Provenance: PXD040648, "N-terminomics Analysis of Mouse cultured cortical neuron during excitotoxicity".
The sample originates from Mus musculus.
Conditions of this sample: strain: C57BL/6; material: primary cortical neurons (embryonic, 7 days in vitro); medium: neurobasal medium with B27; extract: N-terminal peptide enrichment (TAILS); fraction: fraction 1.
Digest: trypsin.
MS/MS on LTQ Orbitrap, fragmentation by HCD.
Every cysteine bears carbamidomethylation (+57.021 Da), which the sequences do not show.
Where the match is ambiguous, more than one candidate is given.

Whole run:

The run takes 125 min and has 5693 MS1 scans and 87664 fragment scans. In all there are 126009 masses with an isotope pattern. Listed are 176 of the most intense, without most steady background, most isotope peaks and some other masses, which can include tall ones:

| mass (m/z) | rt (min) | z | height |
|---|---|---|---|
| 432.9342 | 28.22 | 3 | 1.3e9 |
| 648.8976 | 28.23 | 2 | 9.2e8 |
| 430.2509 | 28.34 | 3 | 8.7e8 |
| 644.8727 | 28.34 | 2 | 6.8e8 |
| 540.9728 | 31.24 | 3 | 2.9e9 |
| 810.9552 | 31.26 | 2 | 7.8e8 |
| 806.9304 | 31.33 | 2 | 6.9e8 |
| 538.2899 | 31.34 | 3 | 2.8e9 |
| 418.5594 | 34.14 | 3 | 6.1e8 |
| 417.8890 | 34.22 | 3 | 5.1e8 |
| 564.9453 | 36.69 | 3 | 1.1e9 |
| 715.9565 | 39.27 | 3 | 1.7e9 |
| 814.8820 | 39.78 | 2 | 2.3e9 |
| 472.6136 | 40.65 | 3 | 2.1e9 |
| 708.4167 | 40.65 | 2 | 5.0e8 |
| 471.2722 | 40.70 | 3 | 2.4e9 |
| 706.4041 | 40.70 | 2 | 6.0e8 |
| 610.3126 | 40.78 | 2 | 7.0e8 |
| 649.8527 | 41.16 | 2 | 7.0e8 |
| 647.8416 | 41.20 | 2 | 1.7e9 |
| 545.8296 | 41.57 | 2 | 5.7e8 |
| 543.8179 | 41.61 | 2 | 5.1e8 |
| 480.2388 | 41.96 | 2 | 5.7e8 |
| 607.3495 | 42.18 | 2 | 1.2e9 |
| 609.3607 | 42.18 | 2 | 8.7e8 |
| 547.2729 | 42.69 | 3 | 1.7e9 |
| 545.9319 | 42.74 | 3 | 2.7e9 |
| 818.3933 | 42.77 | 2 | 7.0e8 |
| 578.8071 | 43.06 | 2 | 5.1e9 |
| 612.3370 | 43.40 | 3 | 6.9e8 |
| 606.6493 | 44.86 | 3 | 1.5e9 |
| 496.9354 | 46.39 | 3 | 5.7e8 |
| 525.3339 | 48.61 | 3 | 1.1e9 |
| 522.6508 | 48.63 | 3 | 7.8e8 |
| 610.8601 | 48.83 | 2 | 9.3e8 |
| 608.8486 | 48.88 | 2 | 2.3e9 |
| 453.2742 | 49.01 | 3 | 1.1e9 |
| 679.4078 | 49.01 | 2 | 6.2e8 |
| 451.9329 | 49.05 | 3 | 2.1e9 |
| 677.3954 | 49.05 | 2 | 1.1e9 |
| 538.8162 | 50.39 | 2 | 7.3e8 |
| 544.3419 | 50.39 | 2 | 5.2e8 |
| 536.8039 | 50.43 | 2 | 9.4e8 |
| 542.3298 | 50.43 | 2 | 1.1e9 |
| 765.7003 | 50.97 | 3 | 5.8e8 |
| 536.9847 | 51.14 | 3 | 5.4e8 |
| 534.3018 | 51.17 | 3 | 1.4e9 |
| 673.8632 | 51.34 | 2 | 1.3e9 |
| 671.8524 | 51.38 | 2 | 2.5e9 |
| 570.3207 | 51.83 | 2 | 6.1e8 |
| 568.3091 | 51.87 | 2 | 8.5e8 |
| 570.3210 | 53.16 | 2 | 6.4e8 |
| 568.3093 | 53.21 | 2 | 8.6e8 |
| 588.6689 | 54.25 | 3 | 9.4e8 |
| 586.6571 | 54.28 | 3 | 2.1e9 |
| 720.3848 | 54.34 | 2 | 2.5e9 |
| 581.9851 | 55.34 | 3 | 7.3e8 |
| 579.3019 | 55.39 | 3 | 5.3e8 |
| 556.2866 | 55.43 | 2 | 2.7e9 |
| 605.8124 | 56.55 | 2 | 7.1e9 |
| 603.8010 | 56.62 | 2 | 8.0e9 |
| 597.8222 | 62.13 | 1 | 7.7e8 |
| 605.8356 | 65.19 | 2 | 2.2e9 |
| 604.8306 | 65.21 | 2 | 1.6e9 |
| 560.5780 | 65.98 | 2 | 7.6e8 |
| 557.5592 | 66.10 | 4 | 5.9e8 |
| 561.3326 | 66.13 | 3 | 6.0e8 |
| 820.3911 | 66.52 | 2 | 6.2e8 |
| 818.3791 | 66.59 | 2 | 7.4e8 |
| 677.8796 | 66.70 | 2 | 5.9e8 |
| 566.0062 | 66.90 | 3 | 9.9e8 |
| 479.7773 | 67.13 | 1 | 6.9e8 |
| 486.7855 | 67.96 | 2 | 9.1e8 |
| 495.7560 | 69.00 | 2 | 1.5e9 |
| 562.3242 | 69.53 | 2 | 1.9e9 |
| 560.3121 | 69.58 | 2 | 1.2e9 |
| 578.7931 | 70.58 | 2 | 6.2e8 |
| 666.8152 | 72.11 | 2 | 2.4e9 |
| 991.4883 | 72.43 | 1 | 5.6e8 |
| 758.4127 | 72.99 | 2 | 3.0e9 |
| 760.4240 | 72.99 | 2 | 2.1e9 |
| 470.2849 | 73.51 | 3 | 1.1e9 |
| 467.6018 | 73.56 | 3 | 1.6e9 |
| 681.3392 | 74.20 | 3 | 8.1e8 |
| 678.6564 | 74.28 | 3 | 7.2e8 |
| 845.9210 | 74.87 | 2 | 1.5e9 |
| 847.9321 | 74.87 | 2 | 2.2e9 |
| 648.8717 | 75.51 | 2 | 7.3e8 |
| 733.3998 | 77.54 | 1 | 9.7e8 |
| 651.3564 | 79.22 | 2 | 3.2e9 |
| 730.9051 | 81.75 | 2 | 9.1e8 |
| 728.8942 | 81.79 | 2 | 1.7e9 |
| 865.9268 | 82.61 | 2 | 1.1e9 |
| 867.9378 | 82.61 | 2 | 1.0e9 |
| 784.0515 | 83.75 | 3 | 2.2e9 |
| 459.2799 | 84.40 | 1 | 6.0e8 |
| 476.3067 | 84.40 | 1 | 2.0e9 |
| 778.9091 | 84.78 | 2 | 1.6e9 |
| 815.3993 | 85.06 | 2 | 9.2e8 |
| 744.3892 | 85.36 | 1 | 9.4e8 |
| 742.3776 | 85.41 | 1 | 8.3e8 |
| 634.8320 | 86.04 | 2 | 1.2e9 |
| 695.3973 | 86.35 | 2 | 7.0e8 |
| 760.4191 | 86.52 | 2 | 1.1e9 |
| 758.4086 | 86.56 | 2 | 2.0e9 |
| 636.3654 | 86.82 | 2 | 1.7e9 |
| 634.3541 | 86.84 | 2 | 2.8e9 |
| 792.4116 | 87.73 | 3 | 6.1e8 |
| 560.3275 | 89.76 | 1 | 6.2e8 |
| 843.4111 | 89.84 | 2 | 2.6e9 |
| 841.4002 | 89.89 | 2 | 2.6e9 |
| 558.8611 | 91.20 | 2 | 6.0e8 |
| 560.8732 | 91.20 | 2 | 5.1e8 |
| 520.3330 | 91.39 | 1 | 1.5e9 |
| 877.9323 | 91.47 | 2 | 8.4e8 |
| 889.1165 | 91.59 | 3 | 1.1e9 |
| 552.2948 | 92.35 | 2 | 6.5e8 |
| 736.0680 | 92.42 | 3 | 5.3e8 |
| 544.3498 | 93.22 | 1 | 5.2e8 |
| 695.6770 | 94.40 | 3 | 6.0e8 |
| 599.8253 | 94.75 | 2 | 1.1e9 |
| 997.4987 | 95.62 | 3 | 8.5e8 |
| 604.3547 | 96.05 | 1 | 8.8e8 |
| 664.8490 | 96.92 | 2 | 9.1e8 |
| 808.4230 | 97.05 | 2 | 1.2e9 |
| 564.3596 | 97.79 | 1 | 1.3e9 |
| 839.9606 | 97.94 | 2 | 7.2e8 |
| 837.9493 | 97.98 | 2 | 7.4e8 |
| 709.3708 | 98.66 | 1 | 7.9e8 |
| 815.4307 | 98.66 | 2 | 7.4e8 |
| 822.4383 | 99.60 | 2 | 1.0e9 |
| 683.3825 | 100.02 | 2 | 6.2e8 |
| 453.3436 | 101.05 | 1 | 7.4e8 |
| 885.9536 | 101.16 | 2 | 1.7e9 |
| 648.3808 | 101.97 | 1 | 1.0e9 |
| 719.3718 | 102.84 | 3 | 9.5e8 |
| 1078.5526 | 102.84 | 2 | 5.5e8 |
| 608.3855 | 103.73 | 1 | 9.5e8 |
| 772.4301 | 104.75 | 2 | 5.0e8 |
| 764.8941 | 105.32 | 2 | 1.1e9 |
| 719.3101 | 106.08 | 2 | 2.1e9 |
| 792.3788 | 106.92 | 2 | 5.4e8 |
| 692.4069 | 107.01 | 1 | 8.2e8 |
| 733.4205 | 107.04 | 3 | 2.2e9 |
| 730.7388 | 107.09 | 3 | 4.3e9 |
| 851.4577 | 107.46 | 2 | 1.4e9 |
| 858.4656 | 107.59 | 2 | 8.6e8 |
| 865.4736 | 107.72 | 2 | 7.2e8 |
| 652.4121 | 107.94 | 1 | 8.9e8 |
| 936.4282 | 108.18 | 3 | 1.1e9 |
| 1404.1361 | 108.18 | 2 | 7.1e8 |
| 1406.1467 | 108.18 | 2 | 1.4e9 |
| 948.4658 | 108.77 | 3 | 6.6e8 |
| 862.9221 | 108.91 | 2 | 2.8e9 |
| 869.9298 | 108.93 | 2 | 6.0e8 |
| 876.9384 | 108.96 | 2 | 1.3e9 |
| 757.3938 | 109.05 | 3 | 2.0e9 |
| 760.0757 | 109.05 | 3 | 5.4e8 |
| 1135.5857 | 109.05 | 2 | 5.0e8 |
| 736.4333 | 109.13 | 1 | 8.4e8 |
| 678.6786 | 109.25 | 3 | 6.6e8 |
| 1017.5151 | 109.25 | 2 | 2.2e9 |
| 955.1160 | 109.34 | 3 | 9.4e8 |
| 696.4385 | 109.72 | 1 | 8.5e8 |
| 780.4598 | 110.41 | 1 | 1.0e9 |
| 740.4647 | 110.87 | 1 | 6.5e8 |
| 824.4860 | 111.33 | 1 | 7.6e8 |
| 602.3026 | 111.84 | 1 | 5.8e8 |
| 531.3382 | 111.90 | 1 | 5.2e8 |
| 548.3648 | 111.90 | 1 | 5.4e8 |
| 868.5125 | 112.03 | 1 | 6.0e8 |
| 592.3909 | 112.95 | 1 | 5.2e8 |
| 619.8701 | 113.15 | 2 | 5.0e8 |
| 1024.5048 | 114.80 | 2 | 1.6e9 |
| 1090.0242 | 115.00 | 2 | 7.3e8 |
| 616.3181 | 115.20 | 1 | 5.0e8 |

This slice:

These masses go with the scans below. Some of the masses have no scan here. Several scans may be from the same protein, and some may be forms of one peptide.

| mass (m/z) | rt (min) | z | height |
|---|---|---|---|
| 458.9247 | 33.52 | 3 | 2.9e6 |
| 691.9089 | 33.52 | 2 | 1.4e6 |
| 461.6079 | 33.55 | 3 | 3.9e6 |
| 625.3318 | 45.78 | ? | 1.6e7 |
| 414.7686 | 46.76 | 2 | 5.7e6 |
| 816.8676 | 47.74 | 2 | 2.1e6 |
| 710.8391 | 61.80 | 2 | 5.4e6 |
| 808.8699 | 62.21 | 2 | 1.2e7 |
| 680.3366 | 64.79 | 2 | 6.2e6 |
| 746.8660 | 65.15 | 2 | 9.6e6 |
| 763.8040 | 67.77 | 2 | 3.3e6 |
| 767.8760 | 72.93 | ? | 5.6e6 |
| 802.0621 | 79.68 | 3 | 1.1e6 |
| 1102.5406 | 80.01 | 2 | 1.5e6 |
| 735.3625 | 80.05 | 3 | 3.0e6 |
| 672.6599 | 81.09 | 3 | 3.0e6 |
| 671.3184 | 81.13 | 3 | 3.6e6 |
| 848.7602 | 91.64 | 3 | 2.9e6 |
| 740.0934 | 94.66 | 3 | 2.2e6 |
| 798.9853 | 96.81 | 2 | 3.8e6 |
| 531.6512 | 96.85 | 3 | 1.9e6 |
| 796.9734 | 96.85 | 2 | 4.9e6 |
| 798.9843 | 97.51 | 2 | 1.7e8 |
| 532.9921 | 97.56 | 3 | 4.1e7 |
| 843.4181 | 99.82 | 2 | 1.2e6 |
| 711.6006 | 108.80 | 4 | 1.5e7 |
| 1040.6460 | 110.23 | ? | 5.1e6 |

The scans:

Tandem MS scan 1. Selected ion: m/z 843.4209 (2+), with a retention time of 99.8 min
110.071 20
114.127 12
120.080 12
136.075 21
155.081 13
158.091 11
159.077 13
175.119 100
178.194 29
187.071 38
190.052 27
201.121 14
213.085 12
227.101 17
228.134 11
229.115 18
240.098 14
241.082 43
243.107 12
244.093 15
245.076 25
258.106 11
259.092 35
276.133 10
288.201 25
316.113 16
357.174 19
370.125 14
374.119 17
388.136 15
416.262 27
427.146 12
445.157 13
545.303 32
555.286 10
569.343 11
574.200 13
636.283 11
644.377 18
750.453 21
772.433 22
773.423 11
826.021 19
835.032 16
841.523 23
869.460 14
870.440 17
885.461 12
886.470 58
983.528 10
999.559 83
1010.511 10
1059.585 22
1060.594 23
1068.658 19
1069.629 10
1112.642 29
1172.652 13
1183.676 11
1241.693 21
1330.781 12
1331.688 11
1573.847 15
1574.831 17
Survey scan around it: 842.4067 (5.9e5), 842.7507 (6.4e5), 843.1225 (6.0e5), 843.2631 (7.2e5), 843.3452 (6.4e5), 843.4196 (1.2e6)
Fragment annotation:
| m/z | ion |
|---|---|
| 175.119 | y1 |
| 288.201 | y2 |
| 416.262 | y3 |
| 545.303 | y4 |
| 644.377 | y5 |
| 772.433 | y6 |
| 886.470 | y7 |
| 999.559 | y8 |
| 1112.642 | y9 |
| 1241.693 | y10 |
| 187.071 | b2 |
| 316.113 | b3 |
| 445.157 | b4 |
| 574.200 | b5 |
| 158.091 | y1-NH3 |
| 427.146 | b4-H2O |
| 159.077 | a2 |
| 228.134 | LN internal |
| 240.098 | EQ-H2O internal |
| 241.082 | EE-H2O internal |
| 243.107 | NQ internal |
| 245.076 | DE internal |
| 258.106 | EQ internal |
| 259.092 | EE internal |
| 357.174 | QVE internal |
| 370.125 | EEE-H2O internal |
| 374.119 | DEE internal |
| 388.136 | EEE internal |
Best hit: ADEEEILNQVEQLR [0.99]

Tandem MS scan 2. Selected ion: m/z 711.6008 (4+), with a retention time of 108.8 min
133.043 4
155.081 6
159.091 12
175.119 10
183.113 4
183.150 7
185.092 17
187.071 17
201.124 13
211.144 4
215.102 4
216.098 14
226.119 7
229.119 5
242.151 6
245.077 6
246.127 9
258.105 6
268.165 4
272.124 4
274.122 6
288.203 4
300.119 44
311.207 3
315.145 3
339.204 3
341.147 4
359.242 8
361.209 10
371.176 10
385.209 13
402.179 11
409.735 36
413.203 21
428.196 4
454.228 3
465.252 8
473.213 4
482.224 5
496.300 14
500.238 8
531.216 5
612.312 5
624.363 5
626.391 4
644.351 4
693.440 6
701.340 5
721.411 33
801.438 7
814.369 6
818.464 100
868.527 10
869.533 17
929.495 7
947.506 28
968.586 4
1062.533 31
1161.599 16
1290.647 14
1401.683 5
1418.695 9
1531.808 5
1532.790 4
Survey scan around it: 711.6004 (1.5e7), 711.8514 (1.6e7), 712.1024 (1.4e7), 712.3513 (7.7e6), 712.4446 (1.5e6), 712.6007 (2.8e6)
Fragment annotation:
| m/z | ion |
|---|---|
| 175.119 | y1 |
| 288.203 | y2 |
| 359.242 | y3 |
| 496.300 | y4 |
| 624.363 | y5 |
| 721.411 | y6 |
| 361.209 | y6 2+ |
| 818.464 | y7 |
| 409.735 | y7 2+ |
| 947.506 | y8 |
| 1062.533 | y9 |
| 1161.599 | y10 |
| 1290.647 | y11 |
| 1418.695 | y12 |
| 185.092 | b2 |
| 300.119 | b3 |
| 413.203 | b4 |
| 500.238 | b5 |
| 814.369 | b7 |
| 801.438 | y7-NH3 |
| 929.495 | y8-H2O |
| 465.252 | y8-H2O 2+ |
| 1401.683 | y12-NH3 |
| 701.340 | y12-NH3 2+ |
| 482.224 | b5-H2O |
| 272.124 | a3 |
| 385.209 | a4 |
| 155.081 | GP internal |
| 183.113 | IS-H2O internal |
| 183.150 | PL-CO internal |
| 187.071 | AD internal |
| 201.124 | IS internal |
| 211.144 | PL internal |
| 215.102 | VD internal |
| 216.098 | SQ internal |
| 226.119 | PQ internal |
| 229.119 | DI internal |
| 242.151 | LQ internal |
| 245.077 | DE internal |
| 246.127 | LC-CO internal |
| 268.165 | GPL internal |
| 274.122 | LC internal |
| 315.145 | QW internal |
| 339.204 | AGPL internal |
| 371.176 | PLC internal |
| 402.179 | SQW internal |
| 428.196 | GPLC internal |
| 473.213 | SQWA internal |
| 644.351 | PPQHAL internal |
| 133.043 | immonium C(cam) |
| 159.091 | immonium W |
Best hit: [Acetyl]-AADISQWAGPLCLQEVDEPPQHALR [0.99]

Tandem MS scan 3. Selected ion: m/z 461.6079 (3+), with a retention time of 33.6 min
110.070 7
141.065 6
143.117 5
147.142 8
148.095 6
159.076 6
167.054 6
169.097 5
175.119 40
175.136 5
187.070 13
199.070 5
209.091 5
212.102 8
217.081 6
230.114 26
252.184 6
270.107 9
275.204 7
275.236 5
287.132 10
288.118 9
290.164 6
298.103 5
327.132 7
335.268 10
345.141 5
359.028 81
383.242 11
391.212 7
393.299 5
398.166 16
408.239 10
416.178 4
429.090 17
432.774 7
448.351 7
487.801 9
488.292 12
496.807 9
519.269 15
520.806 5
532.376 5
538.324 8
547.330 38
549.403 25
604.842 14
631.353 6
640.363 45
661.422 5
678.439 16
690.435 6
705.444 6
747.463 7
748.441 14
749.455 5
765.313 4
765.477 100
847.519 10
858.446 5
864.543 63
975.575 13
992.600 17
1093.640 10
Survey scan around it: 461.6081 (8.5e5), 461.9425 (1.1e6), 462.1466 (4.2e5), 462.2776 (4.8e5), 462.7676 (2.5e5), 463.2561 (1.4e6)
Fragment annotation:
| m/z | ion |
|---|---|
| 175.119 | y1 |
| 335.268 | y2 |
| 448.351 | y3 |
| 549.403 | y4 |
| 275.204 | y4 2+ |
| 678.439 | y5 |
| 765.477 | y6 |
| 383.242 | y6 2+ |
| 864.543 | y7 |
| 432.774 | y7 2+ |
| 992.600 | y8 |
| 496.807 | y8 2+ |
| 1093.640 | y9 |
| 547.330 | y9 2+ |
| 640.363 | y11 2+ |
| 175.136 | b2 |
| 290.164 | b3 |
| 391.212 | b4 |
| 519.269 | b5 |
| 604.842 | b11 2+ |
| 532.376 | y4-NH3 |
| 661.422 | y5-NH3 |
| 747.463 | y6-H2O |
| 748.441 | y6-NH3 |
| 847.519 | y7-NH3 |
| 975.575 | y8-NH3 |
| 487.801 | y8-H2O 2+ |
| 488.292 | y8-NH3 2+ |
| 538.324 | y9-H2O 2+ |
| 631.353 | y11-H2O 2+ |
| 147.142 | a2 |
| 159.076 | AD-CO internal |
| 187.070 | AD internal |
| 199.070 | DT-H2O internal |
| 212.102 | TQ-H2O internal |
| 217.081 | DT internal |
| 230.114 | TQ internal |
| 270.107 | ADT-H2O internal |
| 288.118 | ADT internal |
| 327.132 | DTQ-H2O internal |
| 345.141 | DTQ internal |
| 416.178 | ADTQ internal |
Best hit: [Dimethyl:2H(4)]-AADTQVSETLK[Dimethyl:2H(4)]R [0.90]

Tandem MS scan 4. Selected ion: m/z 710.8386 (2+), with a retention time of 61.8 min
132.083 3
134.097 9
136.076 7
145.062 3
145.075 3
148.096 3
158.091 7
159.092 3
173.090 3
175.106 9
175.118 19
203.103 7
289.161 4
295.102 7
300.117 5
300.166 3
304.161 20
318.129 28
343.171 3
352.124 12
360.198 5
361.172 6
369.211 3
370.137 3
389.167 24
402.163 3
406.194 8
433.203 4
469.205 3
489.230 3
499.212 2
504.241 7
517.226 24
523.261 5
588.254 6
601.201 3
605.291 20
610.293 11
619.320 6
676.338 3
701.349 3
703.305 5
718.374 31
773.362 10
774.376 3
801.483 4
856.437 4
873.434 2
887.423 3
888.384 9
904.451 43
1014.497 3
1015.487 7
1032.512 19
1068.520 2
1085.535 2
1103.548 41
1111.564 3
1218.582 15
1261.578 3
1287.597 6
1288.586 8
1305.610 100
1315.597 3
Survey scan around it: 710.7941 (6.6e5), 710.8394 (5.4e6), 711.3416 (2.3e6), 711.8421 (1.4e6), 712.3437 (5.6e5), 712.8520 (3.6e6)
Fragment annotation:
| m/z | ion |
|---|---|
| 175.118 | y1 |
| 304.161 | y2 |
| 433.203 | y3 |
| 504.241 | y4 |
| 605.291 | y5 |
| 718.374 | y6 |
| 904.451 | y7 |
| 1032.512 | y8 |
| 1103.548 | y9 |
| 1218.582 | y10 |
| 1305.610 | y11 |
| 203.103 | b2 |
| 318.129 | b3 |
| 389.167 | b4 |
| 517.226 | b5 |
| 703.305 | b6 |
| 158.091 | y1-NH3 |
| 701.349 | y6-NH3 |
| 887.423 | y7-NH3 |
| 1014.497 | y8-H2O |
| 1015.487 | y8-NH3 |
| 1085.535 | y9-H2O |
| 1287.597 | y11-H2O |
| 1288.586 | y11-NH3 |
| 300.117 | b3-H2O |
| 499.212 | b5-H2O |
| 175.106 | a2 |
| 361.172 | a4 |
| 489.230 | a5 |
| 173.090 | TA internal |
| 402.163 | SDAQ internal |
| 159.092 | immonium W |
Best hit: [Dimethyl]-SSDAQWLTAEER [0.90]

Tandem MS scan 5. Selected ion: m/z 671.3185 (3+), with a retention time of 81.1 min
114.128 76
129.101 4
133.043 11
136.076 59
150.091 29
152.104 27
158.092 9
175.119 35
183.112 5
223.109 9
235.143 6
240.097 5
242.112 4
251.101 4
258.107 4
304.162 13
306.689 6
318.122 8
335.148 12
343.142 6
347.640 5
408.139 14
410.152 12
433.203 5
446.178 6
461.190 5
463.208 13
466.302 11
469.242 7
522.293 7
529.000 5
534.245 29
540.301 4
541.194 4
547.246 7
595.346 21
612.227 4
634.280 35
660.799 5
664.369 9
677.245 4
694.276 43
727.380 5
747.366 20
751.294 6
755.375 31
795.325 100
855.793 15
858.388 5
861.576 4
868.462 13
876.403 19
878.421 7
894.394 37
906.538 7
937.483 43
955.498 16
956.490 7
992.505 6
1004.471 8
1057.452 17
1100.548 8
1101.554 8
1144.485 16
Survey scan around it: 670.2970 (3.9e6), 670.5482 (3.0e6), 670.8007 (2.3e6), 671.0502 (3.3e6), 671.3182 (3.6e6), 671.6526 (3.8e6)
Fragment annotation:
| m/z | ion |
|---|---|
| 175.119 | y1 |
| 335.148 | y2 |
| 463.208 | y3 |
| 534.245 | y4 |
| 694.276 | y5 |
| 347.640 | y5 2+ |
| 795.325 | y6 |
| 894.394 | y7 |
| 1057.452 | y8 |
| 1144.485 | y9 |
| 466.302 | b4 |
| 595.346 | b5 |
| 755.375 | b6 |
| 868.462 | b7 |
| 955.498 | b8 |
| 158.092 | y1-NH3 |
| 318.122 | y2-NH3 |
| 446.178 | y3-NH3 |
| 677.245 | y5-NH3 |
| 937.483 | b8-H2O |
| 1100.548 | b9-H2O |
| 114.128 | a1 |
| 727.380 | a6 |
| 223.109 | SY-CO internal |
| 240.097 | QE-H2O internal |
| 251.101 | SY internal |
| 258.107 | QE internal |
| 133.043 | immonium C(cam) |
| 136.076 | immonium Y |
| 1101.554 | b9-H2O iso1 |
Best hit: [Dimethyl]-LPVQECLSYVTCAQCR [0.90]

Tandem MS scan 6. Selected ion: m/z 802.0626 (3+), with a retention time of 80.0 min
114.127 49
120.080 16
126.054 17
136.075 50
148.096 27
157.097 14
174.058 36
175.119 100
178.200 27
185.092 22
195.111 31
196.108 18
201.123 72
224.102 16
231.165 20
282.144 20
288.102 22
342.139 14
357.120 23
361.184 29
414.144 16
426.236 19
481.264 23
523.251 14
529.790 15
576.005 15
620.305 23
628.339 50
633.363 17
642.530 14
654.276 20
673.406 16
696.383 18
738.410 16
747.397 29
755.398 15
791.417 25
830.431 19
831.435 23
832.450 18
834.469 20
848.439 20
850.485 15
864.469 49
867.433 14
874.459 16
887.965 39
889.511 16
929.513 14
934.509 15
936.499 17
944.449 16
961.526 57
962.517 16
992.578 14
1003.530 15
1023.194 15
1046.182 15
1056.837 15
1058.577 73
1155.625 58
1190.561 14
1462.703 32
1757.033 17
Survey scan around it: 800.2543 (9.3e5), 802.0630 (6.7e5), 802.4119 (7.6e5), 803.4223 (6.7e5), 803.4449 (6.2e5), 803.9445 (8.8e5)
Fragment annotation:
| m/z | ion |
|---|---|
| 175.119 | y1 |
| 696.383 | y6 |
| 864.469 | y8 |
| 961.526 | y9 |
| 481.264 | y9 2+ |
| 1058.577 | y10 |
| 529.790 | y10 2+ |
| 1155.625 | y11 |
| 747.397 | y15 2+ |
| 887.965 | y18 2+ |
| 936.499 | y19 2+ |
| 174.058 | b1 |
| 288.102 | b2 |
| 830.431 | y17-H2O 2+ |
| 357.120 | b3-H2O |
| 414.144 | b4-H2O |
| 282.144 | PPS internal |
| 523.251 | PPSPSG internal |
Best hit: [Acetyl]-MNSGTPPPSPSGPPPPPAPQPQAR [0.90]

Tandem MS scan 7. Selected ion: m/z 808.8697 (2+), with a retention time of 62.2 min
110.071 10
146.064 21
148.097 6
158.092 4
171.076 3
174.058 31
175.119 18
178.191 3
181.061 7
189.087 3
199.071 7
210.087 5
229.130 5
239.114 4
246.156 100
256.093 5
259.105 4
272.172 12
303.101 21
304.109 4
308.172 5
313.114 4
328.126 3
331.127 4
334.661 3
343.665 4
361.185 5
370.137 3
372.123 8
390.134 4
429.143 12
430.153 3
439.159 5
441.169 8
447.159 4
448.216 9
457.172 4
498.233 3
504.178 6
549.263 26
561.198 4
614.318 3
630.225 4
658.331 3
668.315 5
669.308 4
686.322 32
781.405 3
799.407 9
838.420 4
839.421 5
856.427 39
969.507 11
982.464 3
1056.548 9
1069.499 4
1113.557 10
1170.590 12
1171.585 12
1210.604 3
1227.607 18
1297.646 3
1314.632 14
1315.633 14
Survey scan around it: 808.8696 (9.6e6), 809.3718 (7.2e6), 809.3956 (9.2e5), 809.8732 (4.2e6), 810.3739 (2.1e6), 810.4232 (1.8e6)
Fragment annotation:
| m/z | ion |
|---|---|
| 175.119 | y1 |
| 246.156 | y2 |
| 361.185 | y3 |
| 448.216 | y4 |
| 549.263 | y5 |
| 686.322 | y6 |
| 799.407 | y7 |
| 856.427 | y8 |
| 969.507 | y9 |
| 1056.548 | y10 |
| 1113.557 | y11 |
| 1170.590 | y12 |
| 1227.607 | y13 |
| 1314.632 | y14 |
| 174.058 | b1 |
| 303.101 | b2 |
| 390.134 | b3 |
| 447.159 | b4 |
| 504.178 | b5 |
| 561.198 | b6 |
| 158.092 | y1-NH3 |
| 229.130 | y2-NH3 |
| 668.315 | y6-H2O |
| 838.420 | y8-H2O |
| 372.123 | b3-H2O |
| 429.143 | b4-H2O |
| 630.225 | b7-H2O |
| 146.064 | a1 |
| 171.076 | TS-H2O internal |
| 189.087 | TS internal |
| 239.114 | HT internal |
| 259.105 | SGGG internal |
| 308.172 | GLH internal |
| 331.127 | ESGG internal |
| 110.071 | immonium H |
| 1171.585 | y12 iso1 |
| 1315.633 | y14 iso1 |
Best hit: [Acetyl]-MESGGGSLGLHTSDAR [0.99]

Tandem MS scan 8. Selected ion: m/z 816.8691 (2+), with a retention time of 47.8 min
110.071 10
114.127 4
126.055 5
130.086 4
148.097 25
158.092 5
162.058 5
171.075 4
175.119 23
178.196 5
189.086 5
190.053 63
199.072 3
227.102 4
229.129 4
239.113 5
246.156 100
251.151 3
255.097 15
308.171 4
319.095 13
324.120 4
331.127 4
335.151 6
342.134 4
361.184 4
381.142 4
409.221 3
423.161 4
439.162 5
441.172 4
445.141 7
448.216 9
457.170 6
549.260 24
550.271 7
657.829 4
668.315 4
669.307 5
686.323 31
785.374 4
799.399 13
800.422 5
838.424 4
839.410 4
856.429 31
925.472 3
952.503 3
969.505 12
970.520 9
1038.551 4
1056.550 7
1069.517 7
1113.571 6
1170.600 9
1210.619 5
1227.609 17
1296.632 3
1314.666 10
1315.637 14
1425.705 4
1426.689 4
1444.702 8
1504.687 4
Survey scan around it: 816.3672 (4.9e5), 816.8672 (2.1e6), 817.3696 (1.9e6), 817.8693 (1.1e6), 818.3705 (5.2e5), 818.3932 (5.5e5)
Compared with scan 7, this peptide measures about 16.00 Da heavier. Shared peaks include that scan's y6, y7, y8, y9, y10, y11, y12 and y13. Moved by the same mass: scan 7's b1 to 190.053, b2 to 319.095.
Fragment annotation:
| m/z | ion |
|---|---|
| 175.119 | y1 |
| 246.156 | y2 |
| 361.184 | y3 |
| 448.216 | y4 |
| 549.260 | y5 |
| 686.323 | y6 |
| 799.399 | y7 |
| 856.429 | y8 |
| 969.505 | y9 |
| 1056.550 | y10 |
| 1113.571 | y11 |
| 1170.600 | y12 |
| 1227.609 | y13 |
| 1314.666 | y14 |
| 657.829 | y14 2+ |
| 190.053 | b1 |
| 319.095 | b2 |
| 158.092 | y1-NH3 |
| 229.129 | y2-NH3 |
| 668.315 | y6-H2O |
| 669.307 | y6-NH3 |
| 838.424 | y8-H2O |
| 839.410 | y8-NH3 |
| 952.503 | y9-NH3 |
| 1038.551 | y10-H2O |
| 1296.632 | y14-H2O |
| 255.097 | b2-CH4SO |
| 445.141 | b4-H2O |
| 162.058 | a1 |
| 171.075 | TS-H2O internal |
| 189.086 | TS internal |
| 239.113 | HT internal |
| 251.151 | LH internal |
| 308.171 | GLH internal |
| 331.127 | ESGG internal |
| 409.221 | GLHT internal |
| 441.172 | HTSD internal |
| 110.071 | immonium H |
Best hit: [Acetyl]-M[Oxidation]ESGGGSLGLHTSDAR [0.99]

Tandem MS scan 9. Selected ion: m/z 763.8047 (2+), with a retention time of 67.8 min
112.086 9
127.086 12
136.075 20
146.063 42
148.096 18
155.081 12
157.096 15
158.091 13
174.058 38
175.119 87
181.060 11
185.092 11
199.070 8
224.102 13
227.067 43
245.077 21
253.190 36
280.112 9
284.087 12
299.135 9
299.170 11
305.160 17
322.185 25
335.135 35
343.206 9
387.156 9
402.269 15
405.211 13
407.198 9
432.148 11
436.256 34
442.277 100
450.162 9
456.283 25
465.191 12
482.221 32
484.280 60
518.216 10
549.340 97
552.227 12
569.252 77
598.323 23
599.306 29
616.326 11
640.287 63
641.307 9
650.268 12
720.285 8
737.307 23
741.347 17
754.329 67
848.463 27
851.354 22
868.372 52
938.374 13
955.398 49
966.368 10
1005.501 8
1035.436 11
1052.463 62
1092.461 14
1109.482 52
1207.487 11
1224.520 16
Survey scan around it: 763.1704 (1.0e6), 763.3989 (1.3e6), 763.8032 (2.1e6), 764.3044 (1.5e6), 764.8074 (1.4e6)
Fragment annotation:
| m/z | ion |
|---|---|
| 175.119 | y1 |
| 322.185 | y2 |
| 482.221 | y3 |
| 569.252 | y4 |
| 640.287 | y5 |
| 754.329 | y6 |
| 868.372 | y7 |
| 955.398 | y8 |
| 1052.463 | y9 |
| 1109.482 | y10 |
| 1224.520 | y11 |
| 174.058 | b1 |
| 158.091 | y1-NH3 |
| 305.160 | y2-NH3 |
| 465.191 | y3-NH3 |
| 552.227 | y4-NH3 |
| 737.307 | y6-NH3 |
| 851.354 | y7-NH3 |
| 938.374 | y8-NH3 |
| 1035.436 | y9-NH3 |
| 518.216 | y9-NH3 2+ |
| 1092.461 | y10-NH3 |
| 1207.487 | y11-NH3 |
| 146.063 | a1 |
| 127.086 | GP-CO internal |
| 155.081 | GP internal |
| 157.096 | PS-CO internal |
| 185.092 | PS internal |
| 227.067 | ED-H2O internal |
| 245.077 | ED internal |
| 299.135 | PSN internal |
| 112.086 | immonium R-NH3 |
Best hit: [Acetyl]-MEDGPSNNASCFR [0.99]

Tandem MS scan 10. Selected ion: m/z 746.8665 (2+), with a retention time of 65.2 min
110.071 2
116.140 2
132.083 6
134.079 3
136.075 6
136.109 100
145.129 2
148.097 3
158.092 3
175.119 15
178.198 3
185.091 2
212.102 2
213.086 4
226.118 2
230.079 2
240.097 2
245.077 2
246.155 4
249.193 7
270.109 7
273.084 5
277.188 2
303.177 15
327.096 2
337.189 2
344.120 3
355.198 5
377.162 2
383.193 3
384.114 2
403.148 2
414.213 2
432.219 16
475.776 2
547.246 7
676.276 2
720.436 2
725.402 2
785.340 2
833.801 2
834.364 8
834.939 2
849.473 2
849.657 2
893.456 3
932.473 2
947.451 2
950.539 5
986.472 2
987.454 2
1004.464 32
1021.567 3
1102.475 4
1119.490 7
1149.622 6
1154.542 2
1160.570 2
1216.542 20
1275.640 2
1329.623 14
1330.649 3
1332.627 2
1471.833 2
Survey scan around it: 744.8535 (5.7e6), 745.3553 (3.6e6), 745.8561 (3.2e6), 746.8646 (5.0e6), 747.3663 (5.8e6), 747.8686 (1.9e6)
Fragment annotation:
| m/z | ion |
|---|---|
| 175.119 | y1 |
| 303.177 | y2 |
| 432.219 | y3 |
| 547.246 | y4 |
| 834.364 | y7 |
| 947.451 | y8 |
| 1004.464 | y9 |
| 1119.490 | y10 |
| 1216.542 | y11 |
| 1329.623 | y12 |
| 277.188 | b2 |
| 158.092 | y1-NH3 |
| 414.213 | y3-H2O |
| 136.109 | a1 |
| 249.193 | a2 |
| 185.091 | PD-CO internal |
| 213.086 | PD internal |
| 245.077 | ED internal |
| 270.109 | PDG internal |
| 383.193 | LPDG internal |
| 403.148 | SAED internal |
Best hit: [Dimethyl:2H(4)]-MLPDGLSAEDEQR [0.90]

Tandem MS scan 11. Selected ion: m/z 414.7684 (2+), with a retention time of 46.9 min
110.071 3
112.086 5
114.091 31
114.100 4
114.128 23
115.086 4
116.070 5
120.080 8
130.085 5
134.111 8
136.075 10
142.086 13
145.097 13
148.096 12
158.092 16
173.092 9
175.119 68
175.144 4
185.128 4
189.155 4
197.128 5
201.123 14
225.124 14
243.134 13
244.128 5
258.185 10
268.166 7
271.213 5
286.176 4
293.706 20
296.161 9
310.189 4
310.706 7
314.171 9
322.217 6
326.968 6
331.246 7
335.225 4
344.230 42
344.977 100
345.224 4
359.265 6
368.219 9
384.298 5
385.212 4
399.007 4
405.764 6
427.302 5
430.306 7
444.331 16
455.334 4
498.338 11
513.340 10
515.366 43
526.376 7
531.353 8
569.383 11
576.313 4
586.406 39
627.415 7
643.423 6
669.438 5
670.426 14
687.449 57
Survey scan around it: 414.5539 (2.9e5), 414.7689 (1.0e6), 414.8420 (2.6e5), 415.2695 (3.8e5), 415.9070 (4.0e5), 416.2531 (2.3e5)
Fragment annotation:
| m/z | ion |
|---|---|
| 175.144 | y1 |
| 331.246 | y2 |
| 444.331 | y3 |
| 515.366 | y4 |
| 258.185 | y4 2+ |
| 586.406 | y5 |
| 293.706 | y5 2+ |
| 243.134 | b2 |
| 314.171 | b3 |
| 385.212 | b4 |
| 427.302 | y3-NH3 |
| 498.338 | y4-NH3 |
| 569.383 | y5-NH3 |
| 225.124 | b2-H2O |
| 296.161 | b3-H2O |
| 286.176 | a3 |
| 405.764 | prec-H2O 2+ |
| 112.086 | immonium R-NH3 |
Best hit: [Dimethyl]-VDAAIRK[Dimethyl] [0.90]

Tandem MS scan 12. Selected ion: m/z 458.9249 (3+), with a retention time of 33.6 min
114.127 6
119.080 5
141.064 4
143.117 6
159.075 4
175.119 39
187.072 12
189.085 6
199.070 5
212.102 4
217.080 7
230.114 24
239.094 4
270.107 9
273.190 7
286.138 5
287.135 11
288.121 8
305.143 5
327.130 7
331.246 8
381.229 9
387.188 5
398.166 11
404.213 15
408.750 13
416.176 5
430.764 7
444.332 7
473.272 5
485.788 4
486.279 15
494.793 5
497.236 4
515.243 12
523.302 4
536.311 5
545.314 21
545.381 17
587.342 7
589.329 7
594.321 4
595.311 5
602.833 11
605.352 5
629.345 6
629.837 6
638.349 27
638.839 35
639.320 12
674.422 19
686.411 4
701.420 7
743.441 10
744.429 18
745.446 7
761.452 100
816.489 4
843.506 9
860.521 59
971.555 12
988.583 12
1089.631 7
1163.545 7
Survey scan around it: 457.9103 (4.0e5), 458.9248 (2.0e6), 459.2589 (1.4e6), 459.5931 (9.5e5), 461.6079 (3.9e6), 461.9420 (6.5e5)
Fragment annotation:
| m/z | ion |
|---|---|
| 175.119 | y1 |
| 331.246 | y2 |
| 444.332 | y3 |
| 545.381 | y4 |
| 273.190 | y4 2+ |
| 674.422 | y5 |
| 761.452 | y6 |
| 381.229 | y6 2+ |
| 860.521 | y7 |
| 430.764 | y7 2+ |
| 988.583 | y8 |
| 494.793 | y8 2+ |
| 1089.631 | y9 |
| 545.314 | y9 2+ |
| 602.833 | y10 2+ |
| 638.349 | y11 2+ |
| 286.138 | b3 |
| 387.188 | b4 |
| 515.243 | b5 |
| 743.441 | y6-H2O |
| 744.429 | y6-NH3 |
| 843.506 | y7-NH3 |
| 971.555 | y8-NH3 |
| 485.788 | y8-H2O 2+ |
| 486.279 | y8-NH3 2+ |
| 536.311 | y9-H2O 2+ |
| 594.321 | y10-NH3 2+ |
| 629.345 | y11-H2O 2+ |
| 629.837 | y11-NH3 2+ |
| 497.236 | b5-H2O |
| 143.117 | a2 |
| 187.072 | AD internal |
| 189.085 | DT-CO internal |
| 199.070 | DT-H2O internal |
| 212.102 | TQ-H2O internal |
| 217.080 | DT internal |
| 230.114 | TQ internal |
| 270.107 | ADT-H2O internal |
| 288.121 | ADT internal |
| 416.176 | ADTQ internal |
Best hit: [Dimethyl]-AADTQVSETLK[Dimethyl]R [0.90]

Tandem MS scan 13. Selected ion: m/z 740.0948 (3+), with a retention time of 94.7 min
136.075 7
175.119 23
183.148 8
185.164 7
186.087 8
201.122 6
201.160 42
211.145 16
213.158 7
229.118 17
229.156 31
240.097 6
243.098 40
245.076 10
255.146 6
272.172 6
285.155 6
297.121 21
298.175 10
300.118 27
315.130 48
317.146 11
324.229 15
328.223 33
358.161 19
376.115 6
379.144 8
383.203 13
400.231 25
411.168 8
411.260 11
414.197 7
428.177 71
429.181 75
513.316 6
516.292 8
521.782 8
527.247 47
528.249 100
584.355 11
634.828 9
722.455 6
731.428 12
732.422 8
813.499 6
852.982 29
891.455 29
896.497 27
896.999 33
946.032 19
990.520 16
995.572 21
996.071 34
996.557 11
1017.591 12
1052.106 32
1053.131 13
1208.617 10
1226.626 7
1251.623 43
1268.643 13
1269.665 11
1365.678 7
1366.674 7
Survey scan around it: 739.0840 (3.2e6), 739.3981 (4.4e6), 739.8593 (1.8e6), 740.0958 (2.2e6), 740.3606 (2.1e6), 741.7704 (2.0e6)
Fragment annotation:
| m/z | ion |
|---|---|
| 175.119 | y1 |
| 272.172 | y2 |
| 516.292 | y4 |
| 521.782 | y8 2+ |
| 1268.643 | y10 |
| 634.828 | y10 2+ |
| 852.982 | y14 2+ |
| 896.497 | y15 2+ |
| 946.032 | y16 2+ |
| 995.572 | y17 2+ |
| 1052.106 | y18 2+ |
| 229.156 | b2 |
| 328.223 | b3 |
| 255.146 | y2-NH3 |
| 1251.623 | y10-NH3 |
| 211.145 | b2-H2O |
| 201.160 | a2 |
| 298.175 | SPI internal |
| 324.229 | PIL internal |
| 411.260 | SPIL internal |
| 528.249 | ENQR internal |
| 896.999 | y15 2+ iso1 |
| 996.071 | y17 2+ iso1 |
Best hit: [Dimethyl]-SIVVSPILIPENQRQPFPR [0.90]

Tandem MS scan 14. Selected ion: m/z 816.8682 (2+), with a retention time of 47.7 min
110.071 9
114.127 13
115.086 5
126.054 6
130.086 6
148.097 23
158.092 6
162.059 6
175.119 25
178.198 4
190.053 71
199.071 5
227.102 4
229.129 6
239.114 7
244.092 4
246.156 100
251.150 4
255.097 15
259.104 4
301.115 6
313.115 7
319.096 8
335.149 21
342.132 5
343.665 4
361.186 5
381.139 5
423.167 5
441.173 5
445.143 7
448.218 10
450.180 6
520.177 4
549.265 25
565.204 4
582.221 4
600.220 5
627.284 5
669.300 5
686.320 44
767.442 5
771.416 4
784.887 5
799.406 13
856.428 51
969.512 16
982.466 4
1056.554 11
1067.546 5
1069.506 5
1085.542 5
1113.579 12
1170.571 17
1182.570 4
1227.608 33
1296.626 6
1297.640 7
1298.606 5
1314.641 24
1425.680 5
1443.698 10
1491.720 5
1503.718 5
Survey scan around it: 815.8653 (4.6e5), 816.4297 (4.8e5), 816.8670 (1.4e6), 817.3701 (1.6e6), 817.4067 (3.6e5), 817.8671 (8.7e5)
The same precursor as scan 8 and at about the same time. The peaks in common include that scan's y6, y7, y8, y9, y10, y11, y13 and y14.
Fragment annotation:
| m/z | ion |
|---|---|
| 175.119 | y1 |
| 246.156 | y2 |
| 361.186 | y3 |
| 448.218 | y4 |
| 549.265 | y5 |
| 686.320 | y6 |
| 799.406 | y7 |
| 856.428 | y8 |
| 969.512 | y9 |
| 1056.554 | y10 |
| 1113.579 | y11 |
| 1227.608 | y13 |
| 1314.641 | y14 |
| 1443.698 | y15 |
| 190.053 | b1 |
| 319.096 | b2 |
| 520.177 | b5 |
| 158.092 | y1-NH3 |
| 229.129 | y2-NH3 |
| 669.300 | y6-NH3 |
| 1296.626 | y14-H2O |
| 1425.680 | y15-H2O |
| 255.097 | b2-CH4SO |
| 342.132 | b3-CH4SO |
| 445.143 | b4-H2O |
| 162.059 | a1 |
| 239.114 | HT internal |
| 251.150 | LH internal |
| 259.104 | SGGG internal |
| 441.173 | HTSD internal |
| 110.071 | immonium H |
| 1297.640 | y14-H2O iso1 |
Best hit: [Acetyl]-M[Oxidation]ESGGGSLGLHTSDAR [0.99]

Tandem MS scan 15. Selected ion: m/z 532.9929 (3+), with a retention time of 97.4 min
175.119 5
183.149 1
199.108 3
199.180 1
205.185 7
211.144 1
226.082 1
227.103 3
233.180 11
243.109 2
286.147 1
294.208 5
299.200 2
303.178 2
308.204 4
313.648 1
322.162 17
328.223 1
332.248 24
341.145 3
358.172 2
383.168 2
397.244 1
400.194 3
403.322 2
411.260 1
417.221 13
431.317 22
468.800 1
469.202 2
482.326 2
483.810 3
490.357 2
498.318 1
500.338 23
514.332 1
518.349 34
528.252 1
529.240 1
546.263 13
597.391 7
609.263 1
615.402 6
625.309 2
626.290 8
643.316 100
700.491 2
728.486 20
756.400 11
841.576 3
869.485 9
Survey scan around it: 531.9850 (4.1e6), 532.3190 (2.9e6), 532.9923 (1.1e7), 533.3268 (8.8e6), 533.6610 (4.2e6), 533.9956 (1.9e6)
Fragment annotation:
| m/z | ion |
|---|---|
| 175.119 | y1 |
| 303.178 | y2 |
| 417.221 | y3 |
| 546.263 | y4 |
| 643.316 | y5 |
| 322.162 | y5 2+ |
| 756.400 | y6 |
| 869.485 | y7 |
| 233.180 | b2 |
| 332.248 | b3 |
| 431.317 | b4 |
| 518.349 | b5 |
| 615.402 | b6 |
| 728.486 | b7 |
| 841.576 | b8 |
| 400.194 | y3-NH3 |
| 528.252 | y4-H2O |
| 529.240 | y4-NH3 |
| 625.309 | y5-H2O |
| 626.290 | y5-NH3 |
| 313.648 | y5-NH3 2+ |
| 500.338 | b5-H2O |
| 597.391 | b6-H2O |
| 205.185 | a2 |
| 403.322 | a4 |
| 490.357 | a5 |
| 700.491 | a7 |
| 183.149 | PI-CO internal |
| 199.108 | PE-CO internal |
| 211.144 | PI internal |
| 227.103 | PE internal |
| 243.109 | NQ internal |
| 341.145 | PEN internal |
| 397.244 | VSPI internal |
| 411.260 | SPIL internal |
| 469.202 | PENQ internal |
Best hit: [Dimethyl:2H(4)]-SIVVSPILIPENQR [0.90]

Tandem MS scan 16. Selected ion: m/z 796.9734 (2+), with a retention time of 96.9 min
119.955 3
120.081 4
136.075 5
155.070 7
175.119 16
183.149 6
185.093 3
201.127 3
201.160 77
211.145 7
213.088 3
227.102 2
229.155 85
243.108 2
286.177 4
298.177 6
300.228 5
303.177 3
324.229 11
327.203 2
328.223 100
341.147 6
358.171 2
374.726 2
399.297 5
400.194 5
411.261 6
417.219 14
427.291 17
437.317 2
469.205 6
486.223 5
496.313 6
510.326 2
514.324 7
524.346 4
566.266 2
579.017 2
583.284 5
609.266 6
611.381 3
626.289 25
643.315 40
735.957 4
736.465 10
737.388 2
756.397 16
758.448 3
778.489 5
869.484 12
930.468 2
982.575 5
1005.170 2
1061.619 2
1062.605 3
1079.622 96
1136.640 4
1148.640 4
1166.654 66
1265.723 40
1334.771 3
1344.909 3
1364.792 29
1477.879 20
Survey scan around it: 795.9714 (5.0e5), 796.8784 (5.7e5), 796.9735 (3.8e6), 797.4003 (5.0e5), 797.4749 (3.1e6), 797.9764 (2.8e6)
Relative to scan 13, this peptide measures about 625.33 Da lighter. Recurring here: scan 13's b2, b3 and y1. Shifted by that mass: scan 13's y10 to 643.315 (y5 here).
Fragment annotation:
| m/z | ion |
|---|---|
| 175.119 | y1 |
| 303.177 | y2 |
| 417.219 | y3 |
| 643.315 | y5 |
| 756.397 | y6 |
| 869.484 | y7 |
| 982.575 | y8 |
| 1079.622 | y9 |
| 1166.654 | y10 |
| 1265.723 | y11 |
| 1364.792 | y12 |
| 1477.879 | y13 |
| 229.155 | b2 |
| 328.223 | b3 |
| 427.291 | b4 |
| 514.324 | b5 |
| 611.381 | b6 |
| 400.194 | y3-NH3 |
| 626.289 | y5-NH3 |
| 1061.619 | y9-H2O |
| 1062.605 | y9-NH3 |
| 1148.640 | y10-H2O |
| 211.145 | b2-H2O |
| 496.313 | b5-H2O |
| 201.160 | a2 |
| 300.228 | a3 |
| 399.297 | a4 |
| 185.093 | SP internal |
| 227.102 | PE internal |
| 243.108 | NQ internal |
| 286.177 | VVS internal |
| 298.177 | SPI internal |
| 324.229 | PIL internal |
| 341.147 | PEN internal |
| 411.261 | SPIL internal |
| 469.205 | PENQ internal |
Best hit: [Dimethyl]-SIVVSPILIPENQR [0.90]

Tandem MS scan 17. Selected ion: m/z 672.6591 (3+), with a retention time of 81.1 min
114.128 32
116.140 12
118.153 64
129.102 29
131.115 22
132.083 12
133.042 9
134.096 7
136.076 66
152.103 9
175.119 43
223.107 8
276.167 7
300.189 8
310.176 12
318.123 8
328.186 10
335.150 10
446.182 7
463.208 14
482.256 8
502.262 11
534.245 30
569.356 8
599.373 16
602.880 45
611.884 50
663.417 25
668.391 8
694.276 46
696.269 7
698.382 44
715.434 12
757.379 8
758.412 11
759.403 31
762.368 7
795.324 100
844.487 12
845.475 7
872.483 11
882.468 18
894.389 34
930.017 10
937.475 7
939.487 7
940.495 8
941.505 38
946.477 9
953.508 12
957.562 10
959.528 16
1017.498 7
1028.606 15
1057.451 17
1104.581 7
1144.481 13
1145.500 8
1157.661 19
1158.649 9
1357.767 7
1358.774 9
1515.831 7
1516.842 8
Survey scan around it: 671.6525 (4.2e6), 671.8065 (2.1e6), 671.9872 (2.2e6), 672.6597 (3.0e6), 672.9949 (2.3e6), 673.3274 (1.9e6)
Compared with scan 5, this peptide measures about 4.02 Da heavier. Recurring here: that scan's y2, y3, y4, y5, y6, y7, y8 and y9. Shifted by that mass: scan 5's b5 to 599.373, b6 to 759.403, b7 to 872.483, b8 to 959.528.
Fragment annotation:
| m/z | ion |
|---|---|
| 175.119 | y1 |
| 335.150 | y2 |
| 463.208 | y3 |
| 534.245 | y4 |
| 694.276 | y5 |
| 795.324 | y6 |
| 894.389 | y7 |
| 1057.451 | y8 |
| 1144.481 | y9 |
| 599.373 | b5 |
| 759.403 | b6 |
| 872.483 | b7 |
| 959.528 | b8 |
| 318.123 | y2-NH3 |
| 446.182 | y3-NH3 |
| 941.505 | b8-H2O |
| 1104.581 | b9-H2O |
| 118.153 | a1 |
| 844.487 | a7 |
| 133.042 | immonium C(cam) |
| 136.076 | immonium Y |
Best hit: [Dimethyl:2H(4)]-LPVQECLSYVTCAQCR [0.90]

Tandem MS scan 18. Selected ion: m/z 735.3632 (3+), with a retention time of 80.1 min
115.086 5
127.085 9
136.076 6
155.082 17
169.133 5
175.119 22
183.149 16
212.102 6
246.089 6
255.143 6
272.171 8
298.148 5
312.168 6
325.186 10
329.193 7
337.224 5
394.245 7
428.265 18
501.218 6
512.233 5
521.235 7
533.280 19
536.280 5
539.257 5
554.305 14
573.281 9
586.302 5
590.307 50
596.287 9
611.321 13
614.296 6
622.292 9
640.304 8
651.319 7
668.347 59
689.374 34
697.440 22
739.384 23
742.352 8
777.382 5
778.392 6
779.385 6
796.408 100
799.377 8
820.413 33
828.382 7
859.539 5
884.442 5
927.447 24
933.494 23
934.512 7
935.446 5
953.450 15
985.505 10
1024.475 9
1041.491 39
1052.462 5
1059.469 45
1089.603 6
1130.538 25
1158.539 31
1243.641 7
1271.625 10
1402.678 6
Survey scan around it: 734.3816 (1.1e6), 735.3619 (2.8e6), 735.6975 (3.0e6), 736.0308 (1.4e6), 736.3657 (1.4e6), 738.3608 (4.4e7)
Fragment annotation:
| m/z | ion |
|---|---|
| 175.119 | y1 |
| 272.171 | y2 |
| 329.193 | y3 |
| 554.305 | y5 |
| 611.321 | y6 |
| 668.347 | y7 |
| 739.384 | y8 |
| 796.408 | y9 |
| 927.447 | y10 |
| 1041.491 | y11 |
| 155.082 | b2 |
| 501.218 | b6 |
| 614.296 | b7 |
| 742.352 | b8 |
| 799.377 | b9 |
| 953.450 | b11 |
| 255.143 | y2-NH3 |
| 312.168 | y3-NH3 |
| 651.319 | y7-NH3 |
| 779.385 | y9-NH3 |
| 596.287 | b7-H2O |
| 935.446 | b11-H2O |
| 127.085 | a2 |
| 586.302 | a7 |
| 212.102 | GPG internal |
| 246.089 | NM internal |
| 325.186 | PIN internal |
Best hit: GPMTGGIQGPGPINMGAGGPQGPR [0.99]

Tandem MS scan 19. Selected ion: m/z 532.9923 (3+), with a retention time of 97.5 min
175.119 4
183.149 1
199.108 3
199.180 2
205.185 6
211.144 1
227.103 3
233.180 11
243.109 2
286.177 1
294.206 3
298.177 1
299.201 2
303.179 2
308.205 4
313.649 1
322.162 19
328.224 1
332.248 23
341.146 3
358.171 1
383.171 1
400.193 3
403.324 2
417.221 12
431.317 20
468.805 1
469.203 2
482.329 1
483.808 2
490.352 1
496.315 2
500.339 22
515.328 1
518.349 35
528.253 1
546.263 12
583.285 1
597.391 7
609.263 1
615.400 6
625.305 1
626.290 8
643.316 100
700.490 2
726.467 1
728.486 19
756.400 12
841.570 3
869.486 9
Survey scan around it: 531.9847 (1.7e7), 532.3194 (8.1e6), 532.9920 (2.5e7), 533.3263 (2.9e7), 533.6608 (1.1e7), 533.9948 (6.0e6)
Same precursor as scan 15 and at about the same time. The peaks in common include scan 15's y1, y2, y3, y4, y5, y5 2+, y6 and y7.
Fragment annotation:
| m/z | ion |
|---|---|
| 175.119 | y1 |
| 303.179 | y2 |
| 417.221 | y3 |
| 546.263 | y4 |
| 643.316 | y5 |
| 322.162 | y5 2+ |
| 756.400 | y6 |
| 869.486 | y7 |
| 233.180 | b2 |
| 332.248 | b3 |
| 431.317 | b4 |
| 518.349 | b5 |
| 615.400 | b6 |
| 728.486 | b7 |
| 841.570 | b8 |
| 400.193 | y3-NH3 |
| 528.253 | y4-H2O |
| 625.305 | y5-H2O |
| 626.290 | y5-NH3 |
| 313.649 | y5-NH3 2+ |
| 500.339 | b5-H2O |
| 597.391 | b6-H2O |
| 205.185 | a2 |
| 403.324 | a4 |
| 490.352 | a5 |
| 700.490 | a7 |
| 183.149 | PI-CO internal |
| 199.108 | PE-CO internal |
| 211.144 | PI internal |
| 227.103 | PE internal |
| 243.109 | NQ internal |
| 286.177 | VVS internal |
| 298.177 | SPI internal |
| 341.146 | PEN internal |
| 469.203 | PENQ internal |
Best hit: [Dimethyl:2H(4)]-SIVVSPILIPENQR [0.90]

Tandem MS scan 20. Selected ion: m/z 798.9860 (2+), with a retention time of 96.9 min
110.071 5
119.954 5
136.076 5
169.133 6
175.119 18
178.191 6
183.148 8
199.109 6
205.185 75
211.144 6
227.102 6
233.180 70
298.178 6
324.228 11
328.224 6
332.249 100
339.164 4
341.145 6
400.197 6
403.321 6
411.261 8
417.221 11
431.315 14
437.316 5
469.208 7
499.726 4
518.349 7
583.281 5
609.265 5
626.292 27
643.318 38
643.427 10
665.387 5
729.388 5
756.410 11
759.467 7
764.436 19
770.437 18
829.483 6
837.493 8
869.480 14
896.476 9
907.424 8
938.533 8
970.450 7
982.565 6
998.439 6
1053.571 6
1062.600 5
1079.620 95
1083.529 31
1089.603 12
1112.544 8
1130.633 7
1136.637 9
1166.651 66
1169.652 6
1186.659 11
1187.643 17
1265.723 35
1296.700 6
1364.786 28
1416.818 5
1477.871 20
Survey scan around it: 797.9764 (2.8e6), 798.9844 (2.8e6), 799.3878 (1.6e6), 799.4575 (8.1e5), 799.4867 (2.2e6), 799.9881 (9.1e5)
Same neutral mass as scan 15, in a different charge state. Shared peaks include that scan's b3, b4, b5, y1, y3, y5, y6 and y7.
Fragment annotation:
| m/z | ion |
|---|---|
| 175.119 | y1 |
| 417.221 | y3 |
| 643.318 | y5 |
| 756.410 | y6 |
| 869.480 | y7 |
| 982.565 | y8 |
| 1079.620 | y9 |
| 1166.651 | y10 |
| 1265.723 | y11 |
| 1364.786 | y12 |
| 1477.871 | y13 |
| 233.180 | b2 |
| 332.249 | b3 |
| 431.315 | b4 |
| 518.349 | b5 |
| 400.197 | y3-NH3 |
| 626.292 | y5-NH3 |
| 1062.600 | y9-NH3 |
| 205.185 | a2 |
| 403.321 | a4 |
| 183.148 | PI-CO internal |
| 199.109 | PE-CO internal |
| 211.144 | PI internal |
| 227.102 | PE internal |
| 298.178 | SPI internal |
| 324.228 | PIL internal |
| 341.145 | PEN internal |
| 411.261 | SPIL internal |
Best hit: [Dimethyl:2H(4)]-SIVVSPILIPENQR [0.90]

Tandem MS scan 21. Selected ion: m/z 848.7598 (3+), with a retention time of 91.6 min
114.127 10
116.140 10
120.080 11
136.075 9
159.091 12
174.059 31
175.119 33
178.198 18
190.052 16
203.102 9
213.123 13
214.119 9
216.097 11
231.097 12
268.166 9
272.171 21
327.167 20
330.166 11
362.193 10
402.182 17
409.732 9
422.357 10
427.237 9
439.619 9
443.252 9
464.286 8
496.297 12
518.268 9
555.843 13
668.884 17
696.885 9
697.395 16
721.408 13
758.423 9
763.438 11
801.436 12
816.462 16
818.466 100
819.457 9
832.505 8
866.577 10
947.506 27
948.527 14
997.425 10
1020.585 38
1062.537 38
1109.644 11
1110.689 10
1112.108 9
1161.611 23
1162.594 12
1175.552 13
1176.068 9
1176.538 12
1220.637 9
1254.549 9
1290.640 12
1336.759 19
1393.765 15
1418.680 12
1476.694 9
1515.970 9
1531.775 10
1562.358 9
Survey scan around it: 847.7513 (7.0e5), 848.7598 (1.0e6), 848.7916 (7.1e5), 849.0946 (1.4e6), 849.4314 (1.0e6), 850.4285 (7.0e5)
Against scan 2, the neutral mass is about 299.12 Da lighter. Recurring here: that scan's y6, y7, y7 2+, y8, y9, y10, y11 and y12.
Fragment annotation:
| m/z | ion |
|---|---|
| 175.119 | y1 |
| 496.297 | y4 |
| 721.408 | y6 |
| 818.466 | y7 |
| 409.732 | y7 2+ |
| 947.506 | y8 |
| 1062.537 | y9 |
| 1161.611 | y10 |
| 1290.640 | y11 |
| 1418.680 | y12 |
| 1531.775 | y13 |
| 801.436 | y7-NH3 |
| 268.166 | GPL internal |
| 402.182 | CLQ internal |
| 159.091 | immonium W |
Best hit: ISQWAGPLCLQEVDEPPQHALR [0.90]

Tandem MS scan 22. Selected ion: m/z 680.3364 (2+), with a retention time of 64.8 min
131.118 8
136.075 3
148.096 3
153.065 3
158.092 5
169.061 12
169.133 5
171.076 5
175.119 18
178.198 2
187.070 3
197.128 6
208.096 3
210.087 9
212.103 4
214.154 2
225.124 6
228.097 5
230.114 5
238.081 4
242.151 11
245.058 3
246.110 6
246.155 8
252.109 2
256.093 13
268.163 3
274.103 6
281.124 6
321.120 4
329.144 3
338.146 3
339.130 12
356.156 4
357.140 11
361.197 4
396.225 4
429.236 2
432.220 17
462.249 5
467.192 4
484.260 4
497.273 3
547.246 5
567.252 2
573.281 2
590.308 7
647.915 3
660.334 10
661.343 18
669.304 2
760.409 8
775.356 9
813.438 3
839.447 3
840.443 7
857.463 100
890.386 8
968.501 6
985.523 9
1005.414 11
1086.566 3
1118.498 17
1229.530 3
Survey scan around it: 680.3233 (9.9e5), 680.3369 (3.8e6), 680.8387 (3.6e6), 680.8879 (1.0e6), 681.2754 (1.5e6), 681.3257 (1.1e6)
Fragment annotation:
| m/z | ion |
|---|---|
| 175.119 | y1 |
| 361.197 | y2 |
| 462.249 | y3 |
| 590.308 | y4 |
| 661.343 | y5 |
| 760.409 | y6 |
| 857.463 | y7 |
| 429.236 | y7 2+ |
| 985.523 | y8 |
| 1086.566 | y9 |
| 187.070 | b2 |
| 274.103 | b3 |
| 158.092 | y1-NH3 |
| 573.281 | y4-NH3 |
| 839.447 | y7-H2O |
| 840.443 | y7-NH3 |
| 968.501 | y8-NH3 |
| 484.260 | y8-H2O 2+ |
| 169.061 | b2-H2O |
| 256.093 | b3-H2O |
| 357.140 | b4-H2O |
| 246.110 | a3 |
| 169.133 | PV-CO internal |
| 197.128 | PV internal |
| 212.103 | TQ-H2O internal |
| 230.114 | TQ internal |
| 396.225 | QPVA internal |
| 497.273 | PVAQT internal |
Best hit: [Acetyl]-SGSTQPVAQTWR [0.99]

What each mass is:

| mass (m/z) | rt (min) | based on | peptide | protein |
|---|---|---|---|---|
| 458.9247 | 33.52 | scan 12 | [Dimethyl]-AADTQVSETLK[Dimethyl]R | Gcn1 |
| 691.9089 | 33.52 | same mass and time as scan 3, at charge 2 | [Dimethyl:2H(4)]-AADTQVSETLK[Dimethyl:2H(4)]R | Gcn1 |
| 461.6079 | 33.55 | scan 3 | [Dimethyl:2H(4)]-AADTQVSETLK[Dimethyl:2H(4)]R | Gcn1 |
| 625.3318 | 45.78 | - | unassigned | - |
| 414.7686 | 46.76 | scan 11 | [Dimethyl]-VDAAIRK[Dimethyl] | Gcn1 |
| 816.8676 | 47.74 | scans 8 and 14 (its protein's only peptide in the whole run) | [Acetyl]-M[Oxidation]ESGGGSLGLHTSDAR | Znf711 (rests on one peptide) |
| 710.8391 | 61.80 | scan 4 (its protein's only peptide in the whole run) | [Dimethyl]-SSDAQWLTAEER | Pcbd2 (rests on one peptide) |
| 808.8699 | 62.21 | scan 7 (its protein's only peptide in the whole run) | [Acetyl]-MESGGGSLGLHTSDAR | Znf711 (rests on one peptide) |
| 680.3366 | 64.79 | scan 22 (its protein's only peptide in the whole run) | [Acetyl]-SGSTQPVAQTWR | Ncor2 (rests on one peptide) |
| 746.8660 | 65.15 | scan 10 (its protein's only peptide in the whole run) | [Dimethyl:2H(4)]-MLPDGLSAEDEQR | Nudt8 (rests on one peptide) |
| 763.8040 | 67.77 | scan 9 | [Acetyl]-MEDGPSNNASCFR | Pde10a (or a close relative) |
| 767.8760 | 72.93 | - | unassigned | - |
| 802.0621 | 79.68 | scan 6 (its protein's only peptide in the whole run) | [Acetyl]-MNSGTPPPSPSGPPPPPAPQPQAR | Wfs1 (rests on one peptide) |
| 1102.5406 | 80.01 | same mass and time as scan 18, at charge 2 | GPMTGGIQGPGPINMGAGGPQGPR | Cstf2t |
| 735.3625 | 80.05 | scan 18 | GPMTGGIQGPGPINMGAGGPQGPR | Cstf2t |
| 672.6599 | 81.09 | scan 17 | [Dimethyl:2H(4)]-LPVQECLSYVTCAQCR | Plxnb2 |
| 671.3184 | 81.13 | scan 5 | [Dimethyl]-LPVQECLSYVTCAQCR | Plxnb2 |
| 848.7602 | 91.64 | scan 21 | ISQWAGPLCLQEVDEPPQHALR | Pebp1 |
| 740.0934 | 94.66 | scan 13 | [Dimethyl]-SIVVSPILIPENQRQPFPR | Cdh13 |
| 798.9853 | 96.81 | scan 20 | [Dimethyl:2H(4)]-SIVVSPILIPENQR | Cdh13 |
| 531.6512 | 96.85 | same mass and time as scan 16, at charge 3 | [Dimethyl]-SIVVSPILIPENQR | Cdh13 |
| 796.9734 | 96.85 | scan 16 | [Dimethyl]-SIVVSPILIPENQR | Cdh13 |
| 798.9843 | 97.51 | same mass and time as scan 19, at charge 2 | [Dimethyl:2H(4)]-SIVVSPILIPENQR | Cdh13 |
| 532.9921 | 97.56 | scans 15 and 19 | [Dimethyl:2H(4)]-SIVVSPILIPENQR | Cdh13 |
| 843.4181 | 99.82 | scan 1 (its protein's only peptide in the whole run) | ADEEEILNQVEQLR | Smg6 (rests on one peptide) |
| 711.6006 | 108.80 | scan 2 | [Acetyl]-AADISQWAGPLCLQEVDEPPQHALR | Pebp1 |
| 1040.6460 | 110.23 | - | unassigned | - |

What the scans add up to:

- Scans 2 and 21: 2 peptides of Phosphatidylethanolamine-binding protein 1 (Pebp1, P70296). These scans cover residues 2-26 of its 187 residues.
- Scans 3, 11 and 12: 2 peptides of Stalled ribosome sensor GCN1 (Gcn1, E9PVA8). These scans cover residues 2-13 and 2419-2425 of its 2671 residues.
- Scans 13, 15, 16, 19 and 20: 2 peptides of Cadherin-13 (Cdh13, Q9WTR5). These scans cover residues 139-157 of its 714 residues.